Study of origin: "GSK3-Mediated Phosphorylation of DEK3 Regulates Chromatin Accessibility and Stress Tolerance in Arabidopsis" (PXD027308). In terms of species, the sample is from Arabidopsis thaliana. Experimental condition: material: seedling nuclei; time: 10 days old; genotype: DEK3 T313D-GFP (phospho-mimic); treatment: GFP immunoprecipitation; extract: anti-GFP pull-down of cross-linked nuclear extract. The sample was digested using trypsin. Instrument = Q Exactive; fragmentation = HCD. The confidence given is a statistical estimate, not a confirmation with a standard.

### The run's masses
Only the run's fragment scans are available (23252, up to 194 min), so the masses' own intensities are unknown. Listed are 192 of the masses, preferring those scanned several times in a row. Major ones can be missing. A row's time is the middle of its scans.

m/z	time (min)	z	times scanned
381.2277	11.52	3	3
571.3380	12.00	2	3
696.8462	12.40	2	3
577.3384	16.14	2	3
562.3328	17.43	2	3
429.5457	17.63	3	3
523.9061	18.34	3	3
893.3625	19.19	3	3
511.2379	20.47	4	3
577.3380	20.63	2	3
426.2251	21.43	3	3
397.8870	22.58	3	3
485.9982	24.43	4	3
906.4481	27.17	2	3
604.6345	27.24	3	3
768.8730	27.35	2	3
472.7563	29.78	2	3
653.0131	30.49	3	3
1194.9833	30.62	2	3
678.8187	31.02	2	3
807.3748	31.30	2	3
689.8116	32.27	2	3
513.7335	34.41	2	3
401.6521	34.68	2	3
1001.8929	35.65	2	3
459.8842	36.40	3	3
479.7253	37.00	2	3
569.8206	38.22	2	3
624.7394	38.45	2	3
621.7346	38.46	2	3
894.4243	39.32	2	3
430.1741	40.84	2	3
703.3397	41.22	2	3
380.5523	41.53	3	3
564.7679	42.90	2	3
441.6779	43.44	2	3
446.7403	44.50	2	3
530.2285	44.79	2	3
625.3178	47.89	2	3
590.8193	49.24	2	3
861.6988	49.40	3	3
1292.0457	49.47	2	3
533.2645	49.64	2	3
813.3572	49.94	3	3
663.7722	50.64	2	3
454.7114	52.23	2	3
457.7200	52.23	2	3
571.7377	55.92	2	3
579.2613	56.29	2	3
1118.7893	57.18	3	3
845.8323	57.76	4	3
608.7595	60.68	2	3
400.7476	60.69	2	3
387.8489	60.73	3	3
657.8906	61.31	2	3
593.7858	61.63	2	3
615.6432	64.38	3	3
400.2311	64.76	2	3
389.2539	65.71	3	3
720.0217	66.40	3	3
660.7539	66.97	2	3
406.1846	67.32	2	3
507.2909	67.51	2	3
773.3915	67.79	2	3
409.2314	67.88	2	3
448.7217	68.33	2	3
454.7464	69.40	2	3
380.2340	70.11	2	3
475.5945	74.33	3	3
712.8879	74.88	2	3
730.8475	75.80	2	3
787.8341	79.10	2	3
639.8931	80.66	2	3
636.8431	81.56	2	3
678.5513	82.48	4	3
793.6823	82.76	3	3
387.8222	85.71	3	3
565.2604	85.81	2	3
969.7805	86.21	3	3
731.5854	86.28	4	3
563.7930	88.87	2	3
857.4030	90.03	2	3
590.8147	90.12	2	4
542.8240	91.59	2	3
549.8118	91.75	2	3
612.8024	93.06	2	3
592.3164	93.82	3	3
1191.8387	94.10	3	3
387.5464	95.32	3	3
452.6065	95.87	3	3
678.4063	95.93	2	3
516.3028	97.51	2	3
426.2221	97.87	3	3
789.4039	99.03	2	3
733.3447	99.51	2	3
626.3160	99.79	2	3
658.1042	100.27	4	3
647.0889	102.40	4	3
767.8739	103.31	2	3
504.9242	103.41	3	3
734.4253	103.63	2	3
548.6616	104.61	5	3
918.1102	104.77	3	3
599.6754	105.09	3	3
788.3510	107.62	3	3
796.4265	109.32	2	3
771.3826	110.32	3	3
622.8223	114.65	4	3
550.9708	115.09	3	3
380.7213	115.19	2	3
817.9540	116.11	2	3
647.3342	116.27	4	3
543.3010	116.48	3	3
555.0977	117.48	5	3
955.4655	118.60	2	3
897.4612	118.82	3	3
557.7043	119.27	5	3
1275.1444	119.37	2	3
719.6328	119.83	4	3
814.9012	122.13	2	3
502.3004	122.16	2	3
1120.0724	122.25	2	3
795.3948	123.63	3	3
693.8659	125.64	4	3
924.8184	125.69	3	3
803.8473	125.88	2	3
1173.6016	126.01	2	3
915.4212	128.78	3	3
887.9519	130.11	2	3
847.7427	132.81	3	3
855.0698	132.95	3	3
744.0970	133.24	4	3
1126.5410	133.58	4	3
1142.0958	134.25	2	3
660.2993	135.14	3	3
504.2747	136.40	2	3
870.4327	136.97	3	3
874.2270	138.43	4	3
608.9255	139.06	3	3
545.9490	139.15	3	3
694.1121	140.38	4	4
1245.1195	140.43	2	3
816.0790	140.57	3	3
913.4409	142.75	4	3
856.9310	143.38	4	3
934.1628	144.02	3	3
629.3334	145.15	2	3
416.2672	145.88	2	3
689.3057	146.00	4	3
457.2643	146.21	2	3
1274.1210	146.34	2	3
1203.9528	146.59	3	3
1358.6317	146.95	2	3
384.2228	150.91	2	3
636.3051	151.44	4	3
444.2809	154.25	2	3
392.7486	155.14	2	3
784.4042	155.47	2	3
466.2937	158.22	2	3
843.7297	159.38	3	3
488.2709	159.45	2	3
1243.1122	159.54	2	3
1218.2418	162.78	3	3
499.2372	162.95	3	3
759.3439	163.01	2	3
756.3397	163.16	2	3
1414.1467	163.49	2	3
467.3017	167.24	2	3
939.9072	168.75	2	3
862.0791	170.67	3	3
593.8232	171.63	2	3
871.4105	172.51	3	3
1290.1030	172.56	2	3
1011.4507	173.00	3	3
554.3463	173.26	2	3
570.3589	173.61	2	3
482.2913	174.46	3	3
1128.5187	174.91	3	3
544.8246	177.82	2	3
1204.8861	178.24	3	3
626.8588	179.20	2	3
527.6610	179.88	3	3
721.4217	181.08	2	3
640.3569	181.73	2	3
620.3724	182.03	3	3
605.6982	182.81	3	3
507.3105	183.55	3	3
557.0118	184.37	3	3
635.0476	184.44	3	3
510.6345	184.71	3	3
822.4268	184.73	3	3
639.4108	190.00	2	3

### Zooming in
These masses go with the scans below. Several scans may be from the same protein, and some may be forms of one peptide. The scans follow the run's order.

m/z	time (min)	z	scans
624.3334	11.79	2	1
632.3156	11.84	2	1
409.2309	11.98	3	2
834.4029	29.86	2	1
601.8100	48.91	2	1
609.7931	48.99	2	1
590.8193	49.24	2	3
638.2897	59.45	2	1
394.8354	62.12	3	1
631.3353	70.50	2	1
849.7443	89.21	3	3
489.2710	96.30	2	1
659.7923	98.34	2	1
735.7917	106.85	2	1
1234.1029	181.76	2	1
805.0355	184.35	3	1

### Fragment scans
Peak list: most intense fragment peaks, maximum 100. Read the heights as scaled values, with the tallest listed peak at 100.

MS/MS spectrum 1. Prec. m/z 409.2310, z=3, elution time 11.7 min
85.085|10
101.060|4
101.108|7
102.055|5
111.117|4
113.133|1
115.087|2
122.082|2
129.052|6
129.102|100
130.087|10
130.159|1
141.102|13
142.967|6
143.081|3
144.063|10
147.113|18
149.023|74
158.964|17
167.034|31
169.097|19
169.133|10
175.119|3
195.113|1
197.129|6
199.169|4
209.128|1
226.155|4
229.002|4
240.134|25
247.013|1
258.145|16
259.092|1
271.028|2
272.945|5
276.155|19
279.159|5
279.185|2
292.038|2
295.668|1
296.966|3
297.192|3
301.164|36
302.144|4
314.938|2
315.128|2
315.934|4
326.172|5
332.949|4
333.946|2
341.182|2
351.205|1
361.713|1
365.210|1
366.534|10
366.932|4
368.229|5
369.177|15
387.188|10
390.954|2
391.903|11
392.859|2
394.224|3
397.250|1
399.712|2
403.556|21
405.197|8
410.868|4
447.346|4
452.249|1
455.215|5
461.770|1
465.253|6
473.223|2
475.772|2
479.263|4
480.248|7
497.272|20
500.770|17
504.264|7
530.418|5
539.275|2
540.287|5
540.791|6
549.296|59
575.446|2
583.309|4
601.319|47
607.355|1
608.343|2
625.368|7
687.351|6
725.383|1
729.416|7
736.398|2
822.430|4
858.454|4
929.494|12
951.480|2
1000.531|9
Explained peaks: 147.113 -> y1, 276.155 -> y2, 405.197 -> y3, 504.264 -> y4, 601.319 -> y5, 301.164 -> y5++, 729.416 -> y6, 365.210 -> y6++, 858.454 -> y7, 929.494 -> y8, 465.253 -> y8++, 1000.531 -> y9, 500.770 -> y9++, 549.296 -> y10++, 366.534 -> y10+++, 226.155 -> b2, 297.192 -> b3, 368.229 -> b4, 497.272 -> b5, 625.368 -> b6, 361.713 -> b7++, 475.772 -> b9++, 540.287 -> b10++, 129.102 -> y1-H2O, 130.087 -> y1-NH3, 258.145 -> y2-H2O, 387.188 -> y3-H2O, 583.309 -> y5-H2O, 209.128 -> b2-NH3, 279.185 -> b3-H2O, 351.205 -> b4-NH3, 479.263 -> b5-H2O, 480.248 -> b5-NH3, 240.134 -> b5-H2O++, 607.355 -> b6-H2O, 608.343 -> b6-NH3, 101.108 -> a1, 403.556 -> parent-NH3+++, 115.087 -> int AA-CO, 141.102 -> int PA-CO, 143.081 -> int AA, 169.097 -> int PA, 169.133 -> int PV-CO, 197.129 -> int PV, 259.092 -> int EE, 326.172 -> int PVE, 369.177 -> int PAAE, 455.215 -> int PVEE, 102.055 -> immonium E, 540.791 -> b10++ iso1
Best match: KPAAEKPVEEK
Reliability: near certain, 99%

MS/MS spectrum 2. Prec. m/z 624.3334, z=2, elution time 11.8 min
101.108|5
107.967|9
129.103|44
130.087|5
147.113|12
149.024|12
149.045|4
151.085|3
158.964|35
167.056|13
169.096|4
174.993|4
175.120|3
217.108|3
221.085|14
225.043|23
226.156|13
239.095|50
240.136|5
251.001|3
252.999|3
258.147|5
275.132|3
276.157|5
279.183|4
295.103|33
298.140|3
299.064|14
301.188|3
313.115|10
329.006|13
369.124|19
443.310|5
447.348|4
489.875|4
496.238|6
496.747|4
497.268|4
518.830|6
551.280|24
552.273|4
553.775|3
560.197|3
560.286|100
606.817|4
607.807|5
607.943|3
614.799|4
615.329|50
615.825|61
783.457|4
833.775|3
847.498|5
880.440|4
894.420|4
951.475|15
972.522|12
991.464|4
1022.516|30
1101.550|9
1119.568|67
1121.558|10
Relative to scan 1, this peptide measures about 21.98 Da heavier. Shared peaks include scan 1's b2, b5, y1 and y2. Moved by the same mass, divided by the ion's charge: that scan's b10++ to 551.280, y7 to 880.440, y8 to 951.475, y9 to 1022.516, y10++ to 560.286.
Explained peaks: 147.113 -> y1, 276.157 -> y2, 880.440 -> y7, 951.475 -> y8, 1022.516 -> y9, 1119.568 -> y10, 560.286 -> y10++, 226.156 -> b2, 497.268 -> b5, 972.522 -> b9, 1101.550 -> b10, 551.280 -> b10++, 129.103 -> y1-H2O, 130.087 -> y1-NH3, 258.147 -> y2-H2O, 279.183 -> b3-H2O, 240.136 -> b5-H2O++, 101.108 -> a1, 615.329 -> parent-H2O++, 615.825 -> parent-NH3++, 169.096 -> int PA
Best match: KPAAEKPVEEK with a sodium ion in place of a proton (+21.982 Da); the site is not settled
Reliability: very likely, 90%

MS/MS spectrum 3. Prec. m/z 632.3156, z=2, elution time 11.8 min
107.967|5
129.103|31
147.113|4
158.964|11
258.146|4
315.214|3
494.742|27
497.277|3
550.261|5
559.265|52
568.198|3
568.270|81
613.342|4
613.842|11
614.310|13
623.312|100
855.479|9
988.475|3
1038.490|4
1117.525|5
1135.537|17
Compared with scan 1, this peptide measures about 37.95 Da heavier. Shared peaks include scan 1's b5 and y1. Moved by the same mass, divided by the ion's charge: that scan's b9++ to 494.742, b10++ to 559.265, y9 to 1038.490, y10++ to 568.270.
Explained peaks: 147.113 -> y1, 1038.490 -> y9, 1135.537 -> y10, 568.270 -> y10++, 497.277 -> b5, 988.475 -> b9, 494.742 -> b9++, 1117.525 -> b10, 559.265 -> b10++, 129.103 -> y1-H2O, 258.146 -> y2-H2O, 550.261 -> b10-H2O++, 623.312 -> parent-H2O++
Best match: KPAAEKPVEEK with a calcium ion in place of two protons (+37.947 Da); the site is not settled
Reliability: very likely, 90%

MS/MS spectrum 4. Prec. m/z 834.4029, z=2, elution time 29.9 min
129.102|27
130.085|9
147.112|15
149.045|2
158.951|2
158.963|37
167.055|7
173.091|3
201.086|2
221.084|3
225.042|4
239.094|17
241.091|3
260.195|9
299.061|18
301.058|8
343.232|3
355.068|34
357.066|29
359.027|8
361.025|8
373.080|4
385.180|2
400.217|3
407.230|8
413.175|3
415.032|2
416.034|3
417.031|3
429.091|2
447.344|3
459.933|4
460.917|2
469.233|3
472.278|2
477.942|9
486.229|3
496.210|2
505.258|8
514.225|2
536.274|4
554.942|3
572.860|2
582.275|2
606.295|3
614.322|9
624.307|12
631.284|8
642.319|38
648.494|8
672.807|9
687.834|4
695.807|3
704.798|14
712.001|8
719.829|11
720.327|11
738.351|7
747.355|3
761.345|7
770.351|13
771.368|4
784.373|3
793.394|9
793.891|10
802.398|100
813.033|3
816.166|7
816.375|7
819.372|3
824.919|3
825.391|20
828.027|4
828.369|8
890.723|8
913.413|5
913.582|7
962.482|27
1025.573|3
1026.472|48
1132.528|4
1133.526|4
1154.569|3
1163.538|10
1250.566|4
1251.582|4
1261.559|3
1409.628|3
Explained peaks: 147.112 -> y1, 260.195 -> y2, 407.230 -> y3, 536.274 -> y4, 828.369 -> y6, 1026.472 -> y8, 1163.538 -> y9, 582.275 -> y9++, 1250.566 -> y10, 719.829 -> y12++, 770.351 -> y13++, 505.258 -> b5, 642.319 -> b6, 1132.528 -> b10, 1261.559 -> b11, 631.284 -> b11++, 704.798 -> b12++, 761.345 -> b13++, 129.102 -> y1-H2O, 130.085 -> y1-NH3, 343.232 -> y3-CH4SO, 472.278 -> y4-CH4SO, 962.482 -> y8-CH4SO, 738.351 -> y13-CH4SO++, 400.217 -> b4-H2O, 624.307 -> b6-H2O, 695.807 -> b12-H2O++, 614.322 -> a6, 802.398 -> parent-CH4SO++, 825.391 -> parent-H2O++, 413.175 -> int TSSH, 720.327 -> y12++ iso1, 1133.526 -> b10 iso1
Best match: KTTSSHPTYEEM[+15.9949]IK
Reliability: near certain, 99%

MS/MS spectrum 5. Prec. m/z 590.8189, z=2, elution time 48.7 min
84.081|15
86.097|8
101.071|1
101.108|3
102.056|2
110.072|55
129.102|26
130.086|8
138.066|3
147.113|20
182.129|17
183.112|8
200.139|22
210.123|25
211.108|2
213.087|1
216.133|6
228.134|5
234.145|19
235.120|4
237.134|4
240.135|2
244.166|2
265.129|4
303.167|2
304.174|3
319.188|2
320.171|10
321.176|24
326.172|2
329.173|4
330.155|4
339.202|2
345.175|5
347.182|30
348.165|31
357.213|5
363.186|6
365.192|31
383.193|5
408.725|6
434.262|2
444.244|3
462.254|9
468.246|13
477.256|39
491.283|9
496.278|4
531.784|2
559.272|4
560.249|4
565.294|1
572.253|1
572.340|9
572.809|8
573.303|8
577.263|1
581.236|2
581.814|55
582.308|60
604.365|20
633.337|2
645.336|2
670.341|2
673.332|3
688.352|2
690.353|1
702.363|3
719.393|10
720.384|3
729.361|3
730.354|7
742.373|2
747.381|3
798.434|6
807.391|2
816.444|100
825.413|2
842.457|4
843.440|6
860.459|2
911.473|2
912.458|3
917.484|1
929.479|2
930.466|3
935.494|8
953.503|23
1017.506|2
Explained peaks: 147.113 -> y1, 234.145 -> y2, 321.176 -> y3, 434.262 -> y4, 491.283 -> y5, 604.365 -> y6, 719.393 -> y7, 816.444 -> y8, 408.725 -> y8++, 953.503 -> y9, 477.256 -> y9++, 228.134 -> b2, 365.192 -> b3, 690.353 -> b6, 747.381 -> b7, 860.459 -> b8, 129.102 -> y1-H2O, 130.086 -> y1-NH3, 216.133 -> y2-H2O, 303.167 -> y3-H2O, 702.363 -> y7-NH3, 798.434 -> y8-H2O, 935.494 -> y9-H2O, 468.246 -> y9-H2O++, 210.123 -> b2-H2O, 211.108 -> b2-NH3, 347.182 -> b3-H2O, 348.165 -> b3-NH3, 560.249 -> b5-NH3, 673.332 -> b6-NH3, 729.361 -> b7-H2O, 730.354 -> b7-NH3, 842.457 -> b8-H2O, 843.440 -> b8-NH3, 929.479 -> b9-H2O, 930.466 -> b9-NH3, 1017.506 -> b10-NH3, 101.071 -> a1, 200.139 -> a2, 581.814 -> parent-H2O++, 582.308 -> parent-NH3++, 213.087 -> int PD, 235.120 -> int HP, 237.134 -> int VH, 326.172 -> int PDI, 345.175 -> int GISS, 383.193 -> int PDIG, 496.278 -> int PDIGI, 84.081 -> immonium K-NH3, 86.097 -> immonium L/I, 101.108 -> immonium K, 110.072 -> immonium H
Best match: QVHPDIGISSK
Reliability: near certain, 99%

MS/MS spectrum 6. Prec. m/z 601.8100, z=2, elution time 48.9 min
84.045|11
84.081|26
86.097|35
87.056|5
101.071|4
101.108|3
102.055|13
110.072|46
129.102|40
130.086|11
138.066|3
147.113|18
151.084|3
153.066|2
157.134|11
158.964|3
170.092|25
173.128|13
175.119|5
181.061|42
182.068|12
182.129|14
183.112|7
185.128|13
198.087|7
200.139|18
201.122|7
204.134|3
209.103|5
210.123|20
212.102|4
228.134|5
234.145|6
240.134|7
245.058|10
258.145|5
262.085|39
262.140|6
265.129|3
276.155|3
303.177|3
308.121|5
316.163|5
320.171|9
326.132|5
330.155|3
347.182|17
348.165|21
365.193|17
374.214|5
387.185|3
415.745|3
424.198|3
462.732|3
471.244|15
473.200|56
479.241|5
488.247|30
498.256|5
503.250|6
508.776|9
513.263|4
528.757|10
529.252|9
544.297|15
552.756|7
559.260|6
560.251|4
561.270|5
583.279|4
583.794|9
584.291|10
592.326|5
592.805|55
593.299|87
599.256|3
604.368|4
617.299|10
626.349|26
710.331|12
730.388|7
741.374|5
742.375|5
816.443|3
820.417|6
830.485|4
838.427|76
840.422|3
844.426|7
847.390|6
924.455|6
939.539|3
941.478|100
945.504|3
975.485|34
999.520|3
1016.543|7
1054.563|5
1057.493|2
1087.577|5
Against scan 5, this peptide measures about 21.98 Da heavier. Shared peaks include that scan's b2, b3, y1, y2 and y6. Moved by the same mass, divided by the ion's charge: that scan's y7 to 741.374, y8 to 838.427, y9 to 975.485, y9++ to 488.247.
Explained peaks: 147.113 -> y1, 234.145 -> y2, 604.368 -> y6, 741.374 -> y7, 838.427 -> y8, 975.485 -> y9, 488.247 -> y9++, 228.134 -> b2, 365.193 -> b3, 599.256 -> b5, 528.757 -> b10++, 129.102 -> y1-H2O, 130.086 -> y1-NH3, 820.417 -> y8-H2O, 479.241 -> y9-H2O++, 210.123 -> b2-H2O, 347.182 -> b3-H2O, 348.165 -> b3-NH3, 101.071 -> a1, 200.139 -> a2, 592.805 -> parent-H2O++, 593.299 -> parent-NH3++, 173.128 -> int IS-CO, 183.112 -> int IS-H2O, 201.122 -> int IS, 240.134 -> int GIS-H2O, 258.145 -> int GIS, 308.121 -> int D[+21.9819]IG, 84.045 -> immonium Q-NH3, 84.081 -> immonium K-NH3, 86.097 -> immonium L/I, 101.108 -> immonium K, 110.072 -> immonium H
Best match: QVHPDIGISSK plus a sodium ion in place of a proton (+21.982 Da), site not determined
Reliability: very likely, 90%

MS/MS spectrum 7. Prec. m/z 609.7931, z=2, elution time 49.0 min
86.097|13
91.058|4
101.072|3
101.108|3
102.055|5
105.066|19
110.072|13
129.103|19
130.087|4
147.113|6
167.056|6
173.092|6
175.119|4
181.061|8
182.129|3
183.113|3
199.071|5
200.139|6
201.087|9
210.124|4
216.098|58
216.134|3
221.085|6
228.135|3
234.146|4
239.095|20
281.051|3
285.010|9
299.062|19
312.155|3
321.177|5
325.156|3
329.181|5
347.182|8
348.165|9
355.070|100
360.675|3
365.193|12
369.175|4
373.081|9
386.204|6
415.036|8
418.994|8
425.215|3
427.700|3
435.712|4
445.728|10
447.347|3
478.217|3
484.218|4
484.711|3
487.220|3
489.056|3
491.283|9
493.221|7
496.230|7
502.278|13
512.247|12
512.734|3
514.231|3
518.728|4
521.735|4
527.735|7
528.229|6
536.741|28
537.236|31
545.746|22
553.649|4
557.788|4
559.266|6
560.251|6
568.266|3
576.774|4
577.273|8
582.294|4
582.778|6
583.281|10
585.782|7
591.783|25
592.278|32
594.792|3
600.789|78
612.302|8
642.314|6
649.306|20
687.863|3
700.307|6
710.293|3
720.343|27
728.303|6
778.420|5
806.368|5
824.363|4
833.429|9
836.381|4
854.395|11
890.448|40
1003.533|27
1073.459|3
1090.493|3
Explained peaks: none made
Best match: unknown

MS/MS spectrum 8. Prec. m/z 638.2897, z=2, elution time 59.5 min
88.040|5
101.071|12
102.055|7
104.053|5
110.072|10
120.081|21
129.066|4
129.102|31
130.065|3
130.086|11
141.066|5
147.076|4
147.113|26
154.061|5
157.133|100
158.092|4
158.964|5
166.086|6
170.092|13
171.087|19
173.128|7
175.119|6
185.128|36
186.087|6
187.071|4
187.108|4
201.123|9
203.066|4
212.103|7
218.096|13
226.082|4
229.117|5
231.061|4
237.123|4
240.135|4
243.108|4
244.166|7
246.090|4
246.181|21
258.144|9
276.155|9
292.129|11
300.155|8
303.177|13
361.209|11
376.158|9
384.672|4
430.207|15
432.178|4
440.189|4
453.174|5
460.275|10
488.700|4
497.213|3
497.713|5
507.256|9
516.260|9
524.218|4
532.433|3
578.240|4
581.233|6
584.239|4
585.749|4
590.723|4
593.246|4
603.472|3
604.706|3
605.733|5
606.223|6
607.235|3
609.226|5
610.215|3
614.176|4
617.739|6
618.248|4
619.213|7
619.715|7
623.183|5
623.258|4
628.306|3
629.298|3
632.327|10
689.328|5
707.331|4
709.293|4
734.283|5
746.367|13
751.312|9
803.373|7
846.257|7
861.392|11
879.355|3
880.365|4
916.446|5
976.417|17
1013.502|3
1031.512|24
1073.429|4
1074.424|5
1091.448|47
Explained peaks: 147.113 -> y1, 246.181 -> y2, 361.209 -> y3, 460.275 -> y4, 632.327 -> y6, 746.367 -> y7, 861.392 -> y8, 976.417 -> y9, 1091.448 -> y10, 185.128 -> b2, 300.155 -> b3, 129.102 -> y1-H2O, 130.086 -> y1-NH3, 1073.429 -> y10-H2O, 1074.424 -> y10-NH3, 157.133 -> a2, 88.040 -> immonium D
Best match: ALDDDNGDVDVK
Reliability: near certain, 99%

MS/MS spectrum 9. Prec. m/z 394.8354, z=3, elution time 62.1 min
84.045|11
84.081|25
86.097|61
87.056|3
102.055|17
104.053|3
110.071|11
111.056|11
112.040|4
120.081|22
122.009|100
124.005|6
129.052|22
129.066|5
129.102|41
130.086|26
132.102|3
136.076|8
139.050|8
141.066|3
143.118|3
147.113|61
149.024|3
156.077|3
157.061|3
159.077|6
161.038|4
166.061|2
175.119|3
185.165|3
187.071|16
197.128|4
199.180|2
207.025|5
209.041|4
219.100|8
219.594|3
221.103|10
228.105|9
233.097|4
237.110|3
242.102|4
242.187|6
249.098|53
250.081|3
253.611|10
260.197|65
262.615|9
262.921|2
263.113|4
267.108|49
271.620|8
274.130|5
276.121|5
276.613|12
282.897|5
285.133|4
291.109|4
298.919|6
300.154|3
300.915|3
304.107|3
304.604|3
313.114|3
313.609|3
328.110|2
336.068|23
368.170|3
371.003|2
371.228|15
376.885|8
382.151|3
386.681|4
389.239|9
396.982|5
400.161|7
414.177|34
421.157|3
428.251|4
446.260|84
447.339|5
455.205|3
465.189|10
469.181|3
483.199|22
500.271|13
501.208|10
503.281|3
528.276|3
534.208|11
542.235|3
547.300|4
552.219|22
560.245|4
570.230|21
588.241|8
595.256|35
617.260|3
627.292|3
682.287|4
Explained peaks: 147.113 -> y1, 260.197 -> y2, 389.239 -> y3, 446.260 -> y4, 595.256 -> y5, 682.287 -> y6, 267.108 -> b2, 414.177 -> b3, 501.208 -> b4, 588.241 -> b5, 129.102 -> y1-H2O, 130.086 -> y1-NH3, 242.187 -> y2-H2O, 371.228 -> y3-H2O, 428.251 -> y4-H2O, 249.098 -> b2-H2O, 483.199 -> b4-H2O, 242.102 -> b4-H2O++, 570.230 -> b5-H2O, 102.055 -> a1, 560.245 -> a5, 159.077 -> int GE-CO, 187.071 -> int GE, 207.025 -> int C[+45.9877]G, 285.133 -> int HF, 300.154 -> int GEI, 336.068 -> int C[+45.9877]GE, 84.045 -> immonium E-H2O, 84.081 -> immonium K-NH3, 86.097 -> immonium L/I, 110.071 -> immonium H, 120.081 -> immonium F
Best match: EHFSSC[+45.9877]GEIK
Reliability: very likely, 90%

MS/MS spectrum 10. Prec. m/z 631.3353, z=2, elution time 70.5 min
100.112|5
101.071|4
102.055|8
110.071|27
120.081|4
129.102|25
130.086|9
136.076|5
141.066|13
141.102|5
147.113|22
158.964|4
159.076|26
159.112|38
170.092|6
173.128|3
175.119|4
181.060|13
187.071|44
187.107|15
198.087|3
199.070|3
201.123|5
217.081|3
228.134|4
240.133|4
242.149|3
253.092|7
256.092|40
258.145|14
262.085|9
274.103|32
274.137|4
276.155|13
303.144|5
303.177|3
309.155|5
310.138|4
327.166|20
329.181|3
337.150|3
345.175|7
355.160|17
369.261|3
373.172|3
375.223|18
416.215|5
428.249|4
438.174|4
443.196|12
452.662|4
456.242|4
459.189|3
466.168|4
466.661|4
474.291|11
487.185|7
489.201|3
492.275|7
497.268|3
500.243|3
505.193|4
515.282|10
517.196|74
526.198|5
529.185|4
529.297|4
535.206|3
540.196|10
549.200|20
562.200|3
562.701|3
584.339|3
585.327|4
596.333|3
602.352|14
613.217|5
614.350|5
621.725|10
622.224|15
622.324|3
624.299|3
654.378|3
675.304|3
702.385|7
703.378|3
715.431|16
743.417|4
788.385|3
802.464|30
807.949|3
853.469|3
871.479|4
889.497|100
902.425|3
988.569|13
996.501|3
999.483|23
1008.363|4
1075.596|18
Explained peaks: 147.113 -> y1, 276.155 -> y2, 375.223 -> y3, 474.291 -> y4, 602.352 -> y5, 715.431 -> y6, 802.464 -> y7, 889.497 -> y8, 988.569 -> y9, 1075.596 -> y10, 187.071 -> b2, 274.103 -> b3, 373.172 -> b4, 129.102 -> y1-H2O, 130.086 -> y1-NH3, 258.145 -> y2-H2O, 584.339 -> y5-H2O, 585.327 -> y5-NH3, 871.479 -> y8-H2O, 529.297 -> y10-H2O++, 256.092 -> b3-H2O, 355.160 -> b4-H2O, 159.076 -> a2, 345.175 -> a4, 622.324 -> parent-H2O++, 159.112 -> int SV-CO, 173.128 -> int SI-CO, 187.107 -> int SV, 199.070 -> int ES-H2O, 201.123 -> int SI, 217.081 -> int ES, 228.134 -> int QV, 242.149 -> int IQ, 274.137 -> int SVS, 329.181 -> int SIQ, 416.215 -> int SSIQ, 428.249 -> int SIQV, 456.242 -> int QVVE, 101.071 -> immonium Q, 102.055 -> immonium E
Best match: GESVSSIQVVEK
Reliability: near certain, 99%

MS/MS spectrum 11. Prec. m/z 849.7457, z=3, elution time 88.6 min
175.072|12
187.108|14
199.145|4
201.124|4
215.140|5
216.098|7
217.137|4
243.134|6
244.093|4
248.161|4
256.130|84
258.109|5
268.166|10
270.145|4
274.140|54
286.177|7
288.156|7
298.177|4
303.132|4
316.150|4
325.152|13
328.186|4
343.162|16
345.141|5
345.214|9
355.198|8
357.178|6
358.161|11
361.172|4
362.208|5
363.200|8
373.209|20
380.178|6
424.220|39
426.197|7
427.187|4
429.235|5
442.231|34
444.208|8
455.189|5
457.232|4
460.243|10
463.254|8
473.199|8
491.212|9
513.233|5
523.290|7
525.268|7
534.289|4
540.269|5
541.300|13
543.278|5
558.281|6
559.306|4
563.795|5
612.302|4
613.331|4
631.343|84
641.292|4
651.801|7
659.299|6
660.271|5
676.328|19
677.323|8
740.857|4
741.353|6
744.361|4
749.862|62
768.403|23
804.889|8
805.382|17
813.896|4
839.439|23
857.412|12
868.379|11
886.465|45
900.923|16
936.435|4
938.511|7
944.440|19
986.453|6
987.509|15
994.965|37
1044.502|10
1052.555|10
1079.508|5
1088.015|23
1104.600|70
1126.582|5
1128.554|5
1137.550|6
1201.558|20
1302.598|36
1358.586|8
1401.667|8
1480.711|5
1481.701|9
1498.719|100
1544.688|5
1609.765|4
Explained peaks: 248.161 -> y2, 362.208 -> y3, 463.254 -> y4, 534.289 -> y5, 631.343 -> y6, 768.403 -> y7, 839.439 -> y8, 938.511 -> y9, 1052.555 -> y10, 1201.558 -> y11, 1302.598 -> y12, 651.801 -> y12++, 1401.667 -> y13, 1498.719 -> y14, 749.862 -> y14++, 813.896 -> y15++, 857.412 -> y16++, 900.923 -> y17++, 944.440 -> y18++, 994.965 -> y19++, 1044.502 -> y20++, 1088.015 -> y21++, 1137.550 -> y22++, 175.072 -> b2, 274.140 -> b3, 373.209 -> b4, 460.243 -> b5, 559.306 -> b6, 613.331 -> y6-H2O, 1480.711 -> y14-H2O, 1481.701 -> y14-NH3, 740.857 -> y14-H2O++, 741.353 -> y14-NH3++, 1609.765 -> y15-NH3, 804.889 -> y15-H2O++, 805.382 -> y15-NH3++, 986.453 -> y19-NH3++, 1079.508 -> y21-NH3++, 256.130 -> b3-H2O, 355.198 -> b4-H2O, 442.231 -> b5-H2O, 541.300 -> b6-H2O, 1128.554 -> b12-H2O, 345.214 -> a4, 187.108 -> int SV, 199.145 -> int VV, 201.124 -> int VT, 216.098 -> int SQ, 268.166 -> int SVV-H2O, 270.145 -> int PAT, 286.177 -> int SVV, 288.156 -> int SVT, 298.177 -> int PVT, 303.132 -> int SSQ
Best match: SSVVSVTSSSQPVTC[+45.9877]NVAHPATNTK
Reliability: very likely, 90%

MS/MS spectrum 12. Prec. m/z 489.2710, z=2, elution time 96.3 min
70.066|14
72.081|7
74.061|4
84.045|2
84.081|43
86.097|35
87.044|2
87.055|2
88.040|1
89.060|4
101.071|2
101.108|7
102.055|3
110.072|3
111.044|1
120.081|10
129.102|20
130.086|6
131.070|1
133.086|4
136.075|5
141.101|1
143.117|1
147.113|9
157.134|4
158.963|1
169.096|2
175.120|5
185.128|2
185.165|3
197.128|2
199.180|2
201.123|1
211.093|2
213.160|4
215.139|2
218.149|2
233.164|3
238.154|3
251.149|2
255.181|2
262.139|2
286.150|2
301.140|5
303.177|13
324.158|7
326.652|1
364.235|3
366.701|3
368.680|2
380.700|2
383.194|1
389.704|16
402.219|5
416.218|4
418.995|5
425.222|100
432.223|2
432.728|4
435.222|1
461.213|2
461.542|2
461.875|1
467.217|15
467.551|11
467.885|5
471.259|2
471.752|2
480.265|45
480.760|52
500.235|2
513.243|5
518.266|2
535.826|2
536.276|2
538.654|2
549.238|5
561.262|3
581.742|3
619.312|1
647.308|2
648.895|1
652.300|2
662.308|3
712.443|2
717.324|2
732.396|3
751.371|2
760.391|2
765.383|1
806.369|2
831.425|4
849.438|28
Explained peaks: 147.113 -> y1, 218.149 -> y2, 652.300 -> y6, 326.652 -> y6++, 765.383 -> y7, 383.194 -> y7++, 432.728 -> y8++, 213.160 -> b2, 647.308 -> b6, 760.391 -> b7, 831.425 -> b8, 129.102 -> y1-H2O, 130.086 -> y1-NH3, 201.123 -> y2-NH3, 185.165 -> a2, 619.312 -> a6, 732.396 -> a7, 480.265 -> parent-H2O++, 480.760 -> parent-NH3++, 70.066 -> immonium P, 72.081 -> immonium V, 84.081 -> immonium K-NH3, 86.097 -> immonium L/I, 101.108 -> immonium K
Best match: LVLPGELAK with a calcium ion in place of two protons (+37.947 Da); the site is not settled
Reliability: toss-up, 60%

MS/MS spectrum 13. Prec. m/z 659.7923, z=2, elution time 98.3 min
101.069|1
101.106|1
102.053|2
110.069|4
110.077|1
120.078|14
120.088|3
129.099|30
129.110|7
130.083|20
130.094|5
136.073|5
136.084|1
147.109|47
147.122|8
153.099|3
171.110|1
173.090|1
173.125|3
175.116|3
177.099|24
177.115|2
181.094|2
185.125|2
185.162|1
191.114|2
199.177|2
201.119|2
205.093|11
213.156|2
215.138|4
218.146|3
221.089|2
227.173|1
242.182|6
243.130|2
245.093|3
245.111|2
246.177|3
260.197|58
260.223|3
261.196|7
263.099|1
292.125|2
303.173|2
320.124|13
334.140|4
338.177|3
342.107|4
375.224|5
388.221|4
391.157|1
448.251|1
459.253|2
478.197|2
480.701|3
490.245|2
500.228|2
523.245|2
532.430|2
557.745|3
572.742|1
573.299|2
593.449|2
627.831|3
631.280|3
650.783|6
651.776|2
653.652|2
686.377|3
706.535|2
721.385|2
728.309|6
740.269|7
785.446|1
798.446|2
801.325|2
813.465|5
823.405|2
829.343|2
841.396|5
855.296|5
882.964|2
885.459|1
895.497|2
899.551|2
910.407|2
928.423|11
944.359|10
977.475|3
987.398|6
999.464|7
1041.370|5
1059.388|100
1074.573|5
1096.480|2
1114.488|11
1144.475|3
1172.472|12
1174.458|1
Explained peaks: 260.197 -> y2, 375.224 -> y3, 490.245 -> y4, 728.309 -> y6, 841.396 -> y7, 928.423 -> y8, 999.464 -> y9, 500.228 -> y9++, 1114.488 -> y10, 557.745 -> y10++, 631.280 -> y11++, 205.093 -> b2, 320.124 -> b3, 391.157 -> b4, 478.197 -> b5, 829.343 -> b8, 944.359 -> b9, 1059.388 -> b10, 1172.472 -> b11, 910.407 -> y8-H2O, 1096.480 -> y10-H2O, 1041.370 -> b10-H2O, 292.125 -> a3, 1144.475 -> a11, 650.783 -> parent-H2O++, 334.140 -> int FDA, 101.106 -> immonium K, 120.078 -> immonium F
Best match: GFDASLSEDDIK + a sodium ion in place of a proton (+21.982 Da) (site open)
Reliability: very likely, 90%

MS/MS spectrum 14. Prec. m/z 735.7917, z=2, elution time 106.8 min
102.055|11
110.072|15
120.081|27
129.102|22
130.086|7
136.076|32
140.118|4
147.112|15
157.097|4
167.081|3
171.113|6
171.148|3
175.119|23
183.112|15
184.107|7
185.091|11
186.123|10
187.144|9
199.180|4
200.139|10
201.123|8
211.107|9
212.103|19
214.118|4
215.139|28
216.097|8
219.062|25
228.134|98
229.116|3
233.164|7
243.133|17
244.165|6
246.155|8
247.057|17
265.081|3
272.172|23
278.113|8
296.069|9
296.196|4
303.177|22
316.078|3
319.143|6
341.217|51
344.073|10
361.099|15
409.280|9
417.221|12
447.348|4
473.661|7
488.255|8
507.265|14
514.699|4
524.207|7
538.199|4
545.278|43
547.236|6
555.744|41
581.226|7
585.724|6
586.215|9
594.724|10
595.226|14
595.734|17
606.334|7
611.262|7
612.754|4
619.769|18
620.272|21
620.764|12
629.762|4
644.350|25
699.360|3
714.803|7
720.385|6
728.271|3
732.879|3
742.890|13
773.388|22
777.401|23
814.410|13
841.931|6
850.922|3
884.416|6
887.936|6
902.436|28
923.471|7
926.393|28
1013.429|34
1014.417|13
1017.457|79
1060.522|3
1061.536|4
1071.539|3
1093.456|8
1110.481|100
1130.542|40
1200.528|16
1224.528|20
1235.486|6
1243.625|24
Explained peaks: 175.119 -> y1, 246.155 -> y2, 507.265 -> y4, 606.334 -> y5, 720.385 -> y6, 777.401 -> y7, 926.393 -> y8, 1013.429 -> y9, 1110.481 -> y10, 555.744 -> y10++, 1224.528 -> y11, 247.057 -> b2, 361.099 -> b3, 1093.456 -> y10-NH3, 547.236 -> y10-NH3++, 344.073 -> b3-NH3, 219.062 -> a2, 120.081 -> immonium F
Best match: C[+45.9877]PNPSC[+45.9877]GNVNFAR
Reliability: very likely, 90%

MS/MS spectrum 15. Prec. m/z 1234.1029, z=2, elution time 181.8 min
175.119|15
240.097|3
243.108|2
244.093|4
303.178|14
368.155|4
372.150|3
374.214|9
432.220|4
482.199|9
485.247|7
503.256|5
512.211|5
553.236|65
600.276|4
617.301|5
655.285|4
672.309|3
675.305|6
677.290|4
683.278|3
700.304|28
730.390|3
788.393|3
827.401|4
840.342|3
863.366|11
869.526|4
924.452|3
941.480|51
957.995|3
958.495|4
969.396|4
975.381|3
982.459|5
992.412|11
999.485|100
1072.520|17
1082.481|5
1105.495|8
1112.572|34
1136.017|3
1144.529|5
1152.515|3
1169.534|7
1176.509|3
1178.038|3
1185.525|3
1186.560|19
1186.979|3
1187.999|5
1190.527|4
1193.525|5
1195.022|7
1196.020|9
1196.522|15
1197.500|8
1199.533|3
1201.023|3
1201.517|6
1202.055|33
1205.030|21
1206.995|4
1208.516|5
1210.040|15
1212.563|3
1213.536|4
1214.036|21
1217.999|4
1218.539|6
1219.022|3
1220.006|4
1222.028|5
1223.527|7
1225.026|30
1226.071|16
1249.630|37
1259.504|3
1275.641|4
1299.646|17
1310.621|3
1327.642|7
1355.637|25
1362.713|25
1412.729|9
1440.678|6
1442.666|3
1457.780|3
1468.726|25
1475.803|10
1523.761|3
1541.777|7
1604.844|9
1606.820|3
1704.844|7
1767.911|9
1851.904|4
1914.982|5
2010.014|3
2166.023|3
Explained peaks: none made
Best match: unidentified

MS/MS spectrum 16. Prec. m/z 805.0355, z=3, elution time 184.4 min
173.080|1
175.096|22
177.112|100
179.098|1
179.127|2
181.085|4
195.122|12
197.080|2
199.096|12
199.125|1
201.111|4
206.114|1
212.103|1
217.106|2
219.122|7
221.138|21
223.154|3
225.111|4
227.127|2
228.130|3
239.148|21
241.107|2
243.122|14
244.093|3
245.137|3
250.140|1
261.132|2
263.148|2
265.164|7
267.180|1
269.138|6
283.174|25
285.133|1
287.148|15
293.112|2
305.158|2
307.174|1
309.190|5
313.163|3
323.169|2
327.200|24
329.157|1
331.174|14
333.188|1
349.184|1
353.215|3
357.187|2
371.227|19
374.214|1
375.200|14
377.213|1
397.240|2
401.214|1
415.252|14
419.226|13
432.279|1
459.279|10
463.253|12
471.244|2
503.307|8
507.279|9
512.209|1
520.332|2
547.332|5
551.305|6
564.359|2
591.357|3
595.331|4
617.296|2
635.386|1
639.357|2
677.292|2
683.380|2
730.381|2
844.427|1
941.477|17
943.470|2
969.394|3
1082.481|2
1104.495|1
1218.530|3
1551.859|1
Explained peaks: none made
Best match: unassigned

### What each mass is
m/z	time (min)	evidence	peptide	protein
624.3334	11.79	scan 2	KPAAEKPVEEK plus a sodium ion in place of a proton (+21.982 Da), site not determined	H2B
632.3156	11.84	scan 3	KPAAEKPVEEK with a calcium ion in place of two protons (+37.947 Da) (unlocalised)	H2B
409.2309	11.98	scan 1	KPAAEKPVEEK	H2B
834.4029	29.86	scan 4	KTTSSHPTYEEM[+15.9949]IK	At2g30620
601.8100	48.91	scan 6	QVHPDIGISSK, carrying a sodium ion in place of a proton (+21.982 Da) at an undetermined site	H2B (or a close relative)
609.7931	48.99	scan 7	unlabelled	-
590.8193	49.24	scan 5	QVHPDIGISSK	H2B (or a close relative)
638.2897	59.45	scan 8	ALDDDNGDVDVK	WRC domain-containing protein (A0A654F2C6)
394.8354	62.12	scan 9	EHFSSC[+45.9877]GEIK	NUCL1
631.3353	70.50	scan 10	GESVSSIQVVEK	WRC domain-containing protein (A0A654F2C6)
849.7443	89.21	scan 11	SSVVSVTSSSQPVTC[+45.9877]NVAHPATNTK	-
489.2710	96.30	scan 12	LVLPGELAK plus a calcium ion in place of two protons (+37.947 Da), site not determined (uncertain)	H2B (or a close relative), if the peptide is right
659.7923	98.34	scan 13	GFDASLSEDDIK plus a sodium ion in place of a proton (+21.982 Da), site not determined	NUCL1
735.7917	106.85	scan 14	C[+45.9877]PNPSC[+45.9877]GNVNFAR	TAF15B
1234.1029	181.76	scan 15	unlabelled	-
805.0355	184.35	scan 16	unlabelled	-

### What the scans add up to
- Scans 1, 2, 3, 5 and 6: 2 peptides of Histone H2B.6 (H2B, O23629). These scans cover residues 13-23 and 73-83 of its 150 residues. 1 of the peptides could also come from a close relative. Scan 12 may belong here too.
- Scans 8 and 10: 2 peptides of WRC domain-containing protein (At2g42040, A0A654F2C6). These scans cover residues 78-89 and 104-115 of its 269 residues.
- Scans 9 and 13: 2 peptides of Nucleolin 1 (NUCL1, Q9FVQ1). These scans cover residues 407-418 and 423-432 of its 557 residues.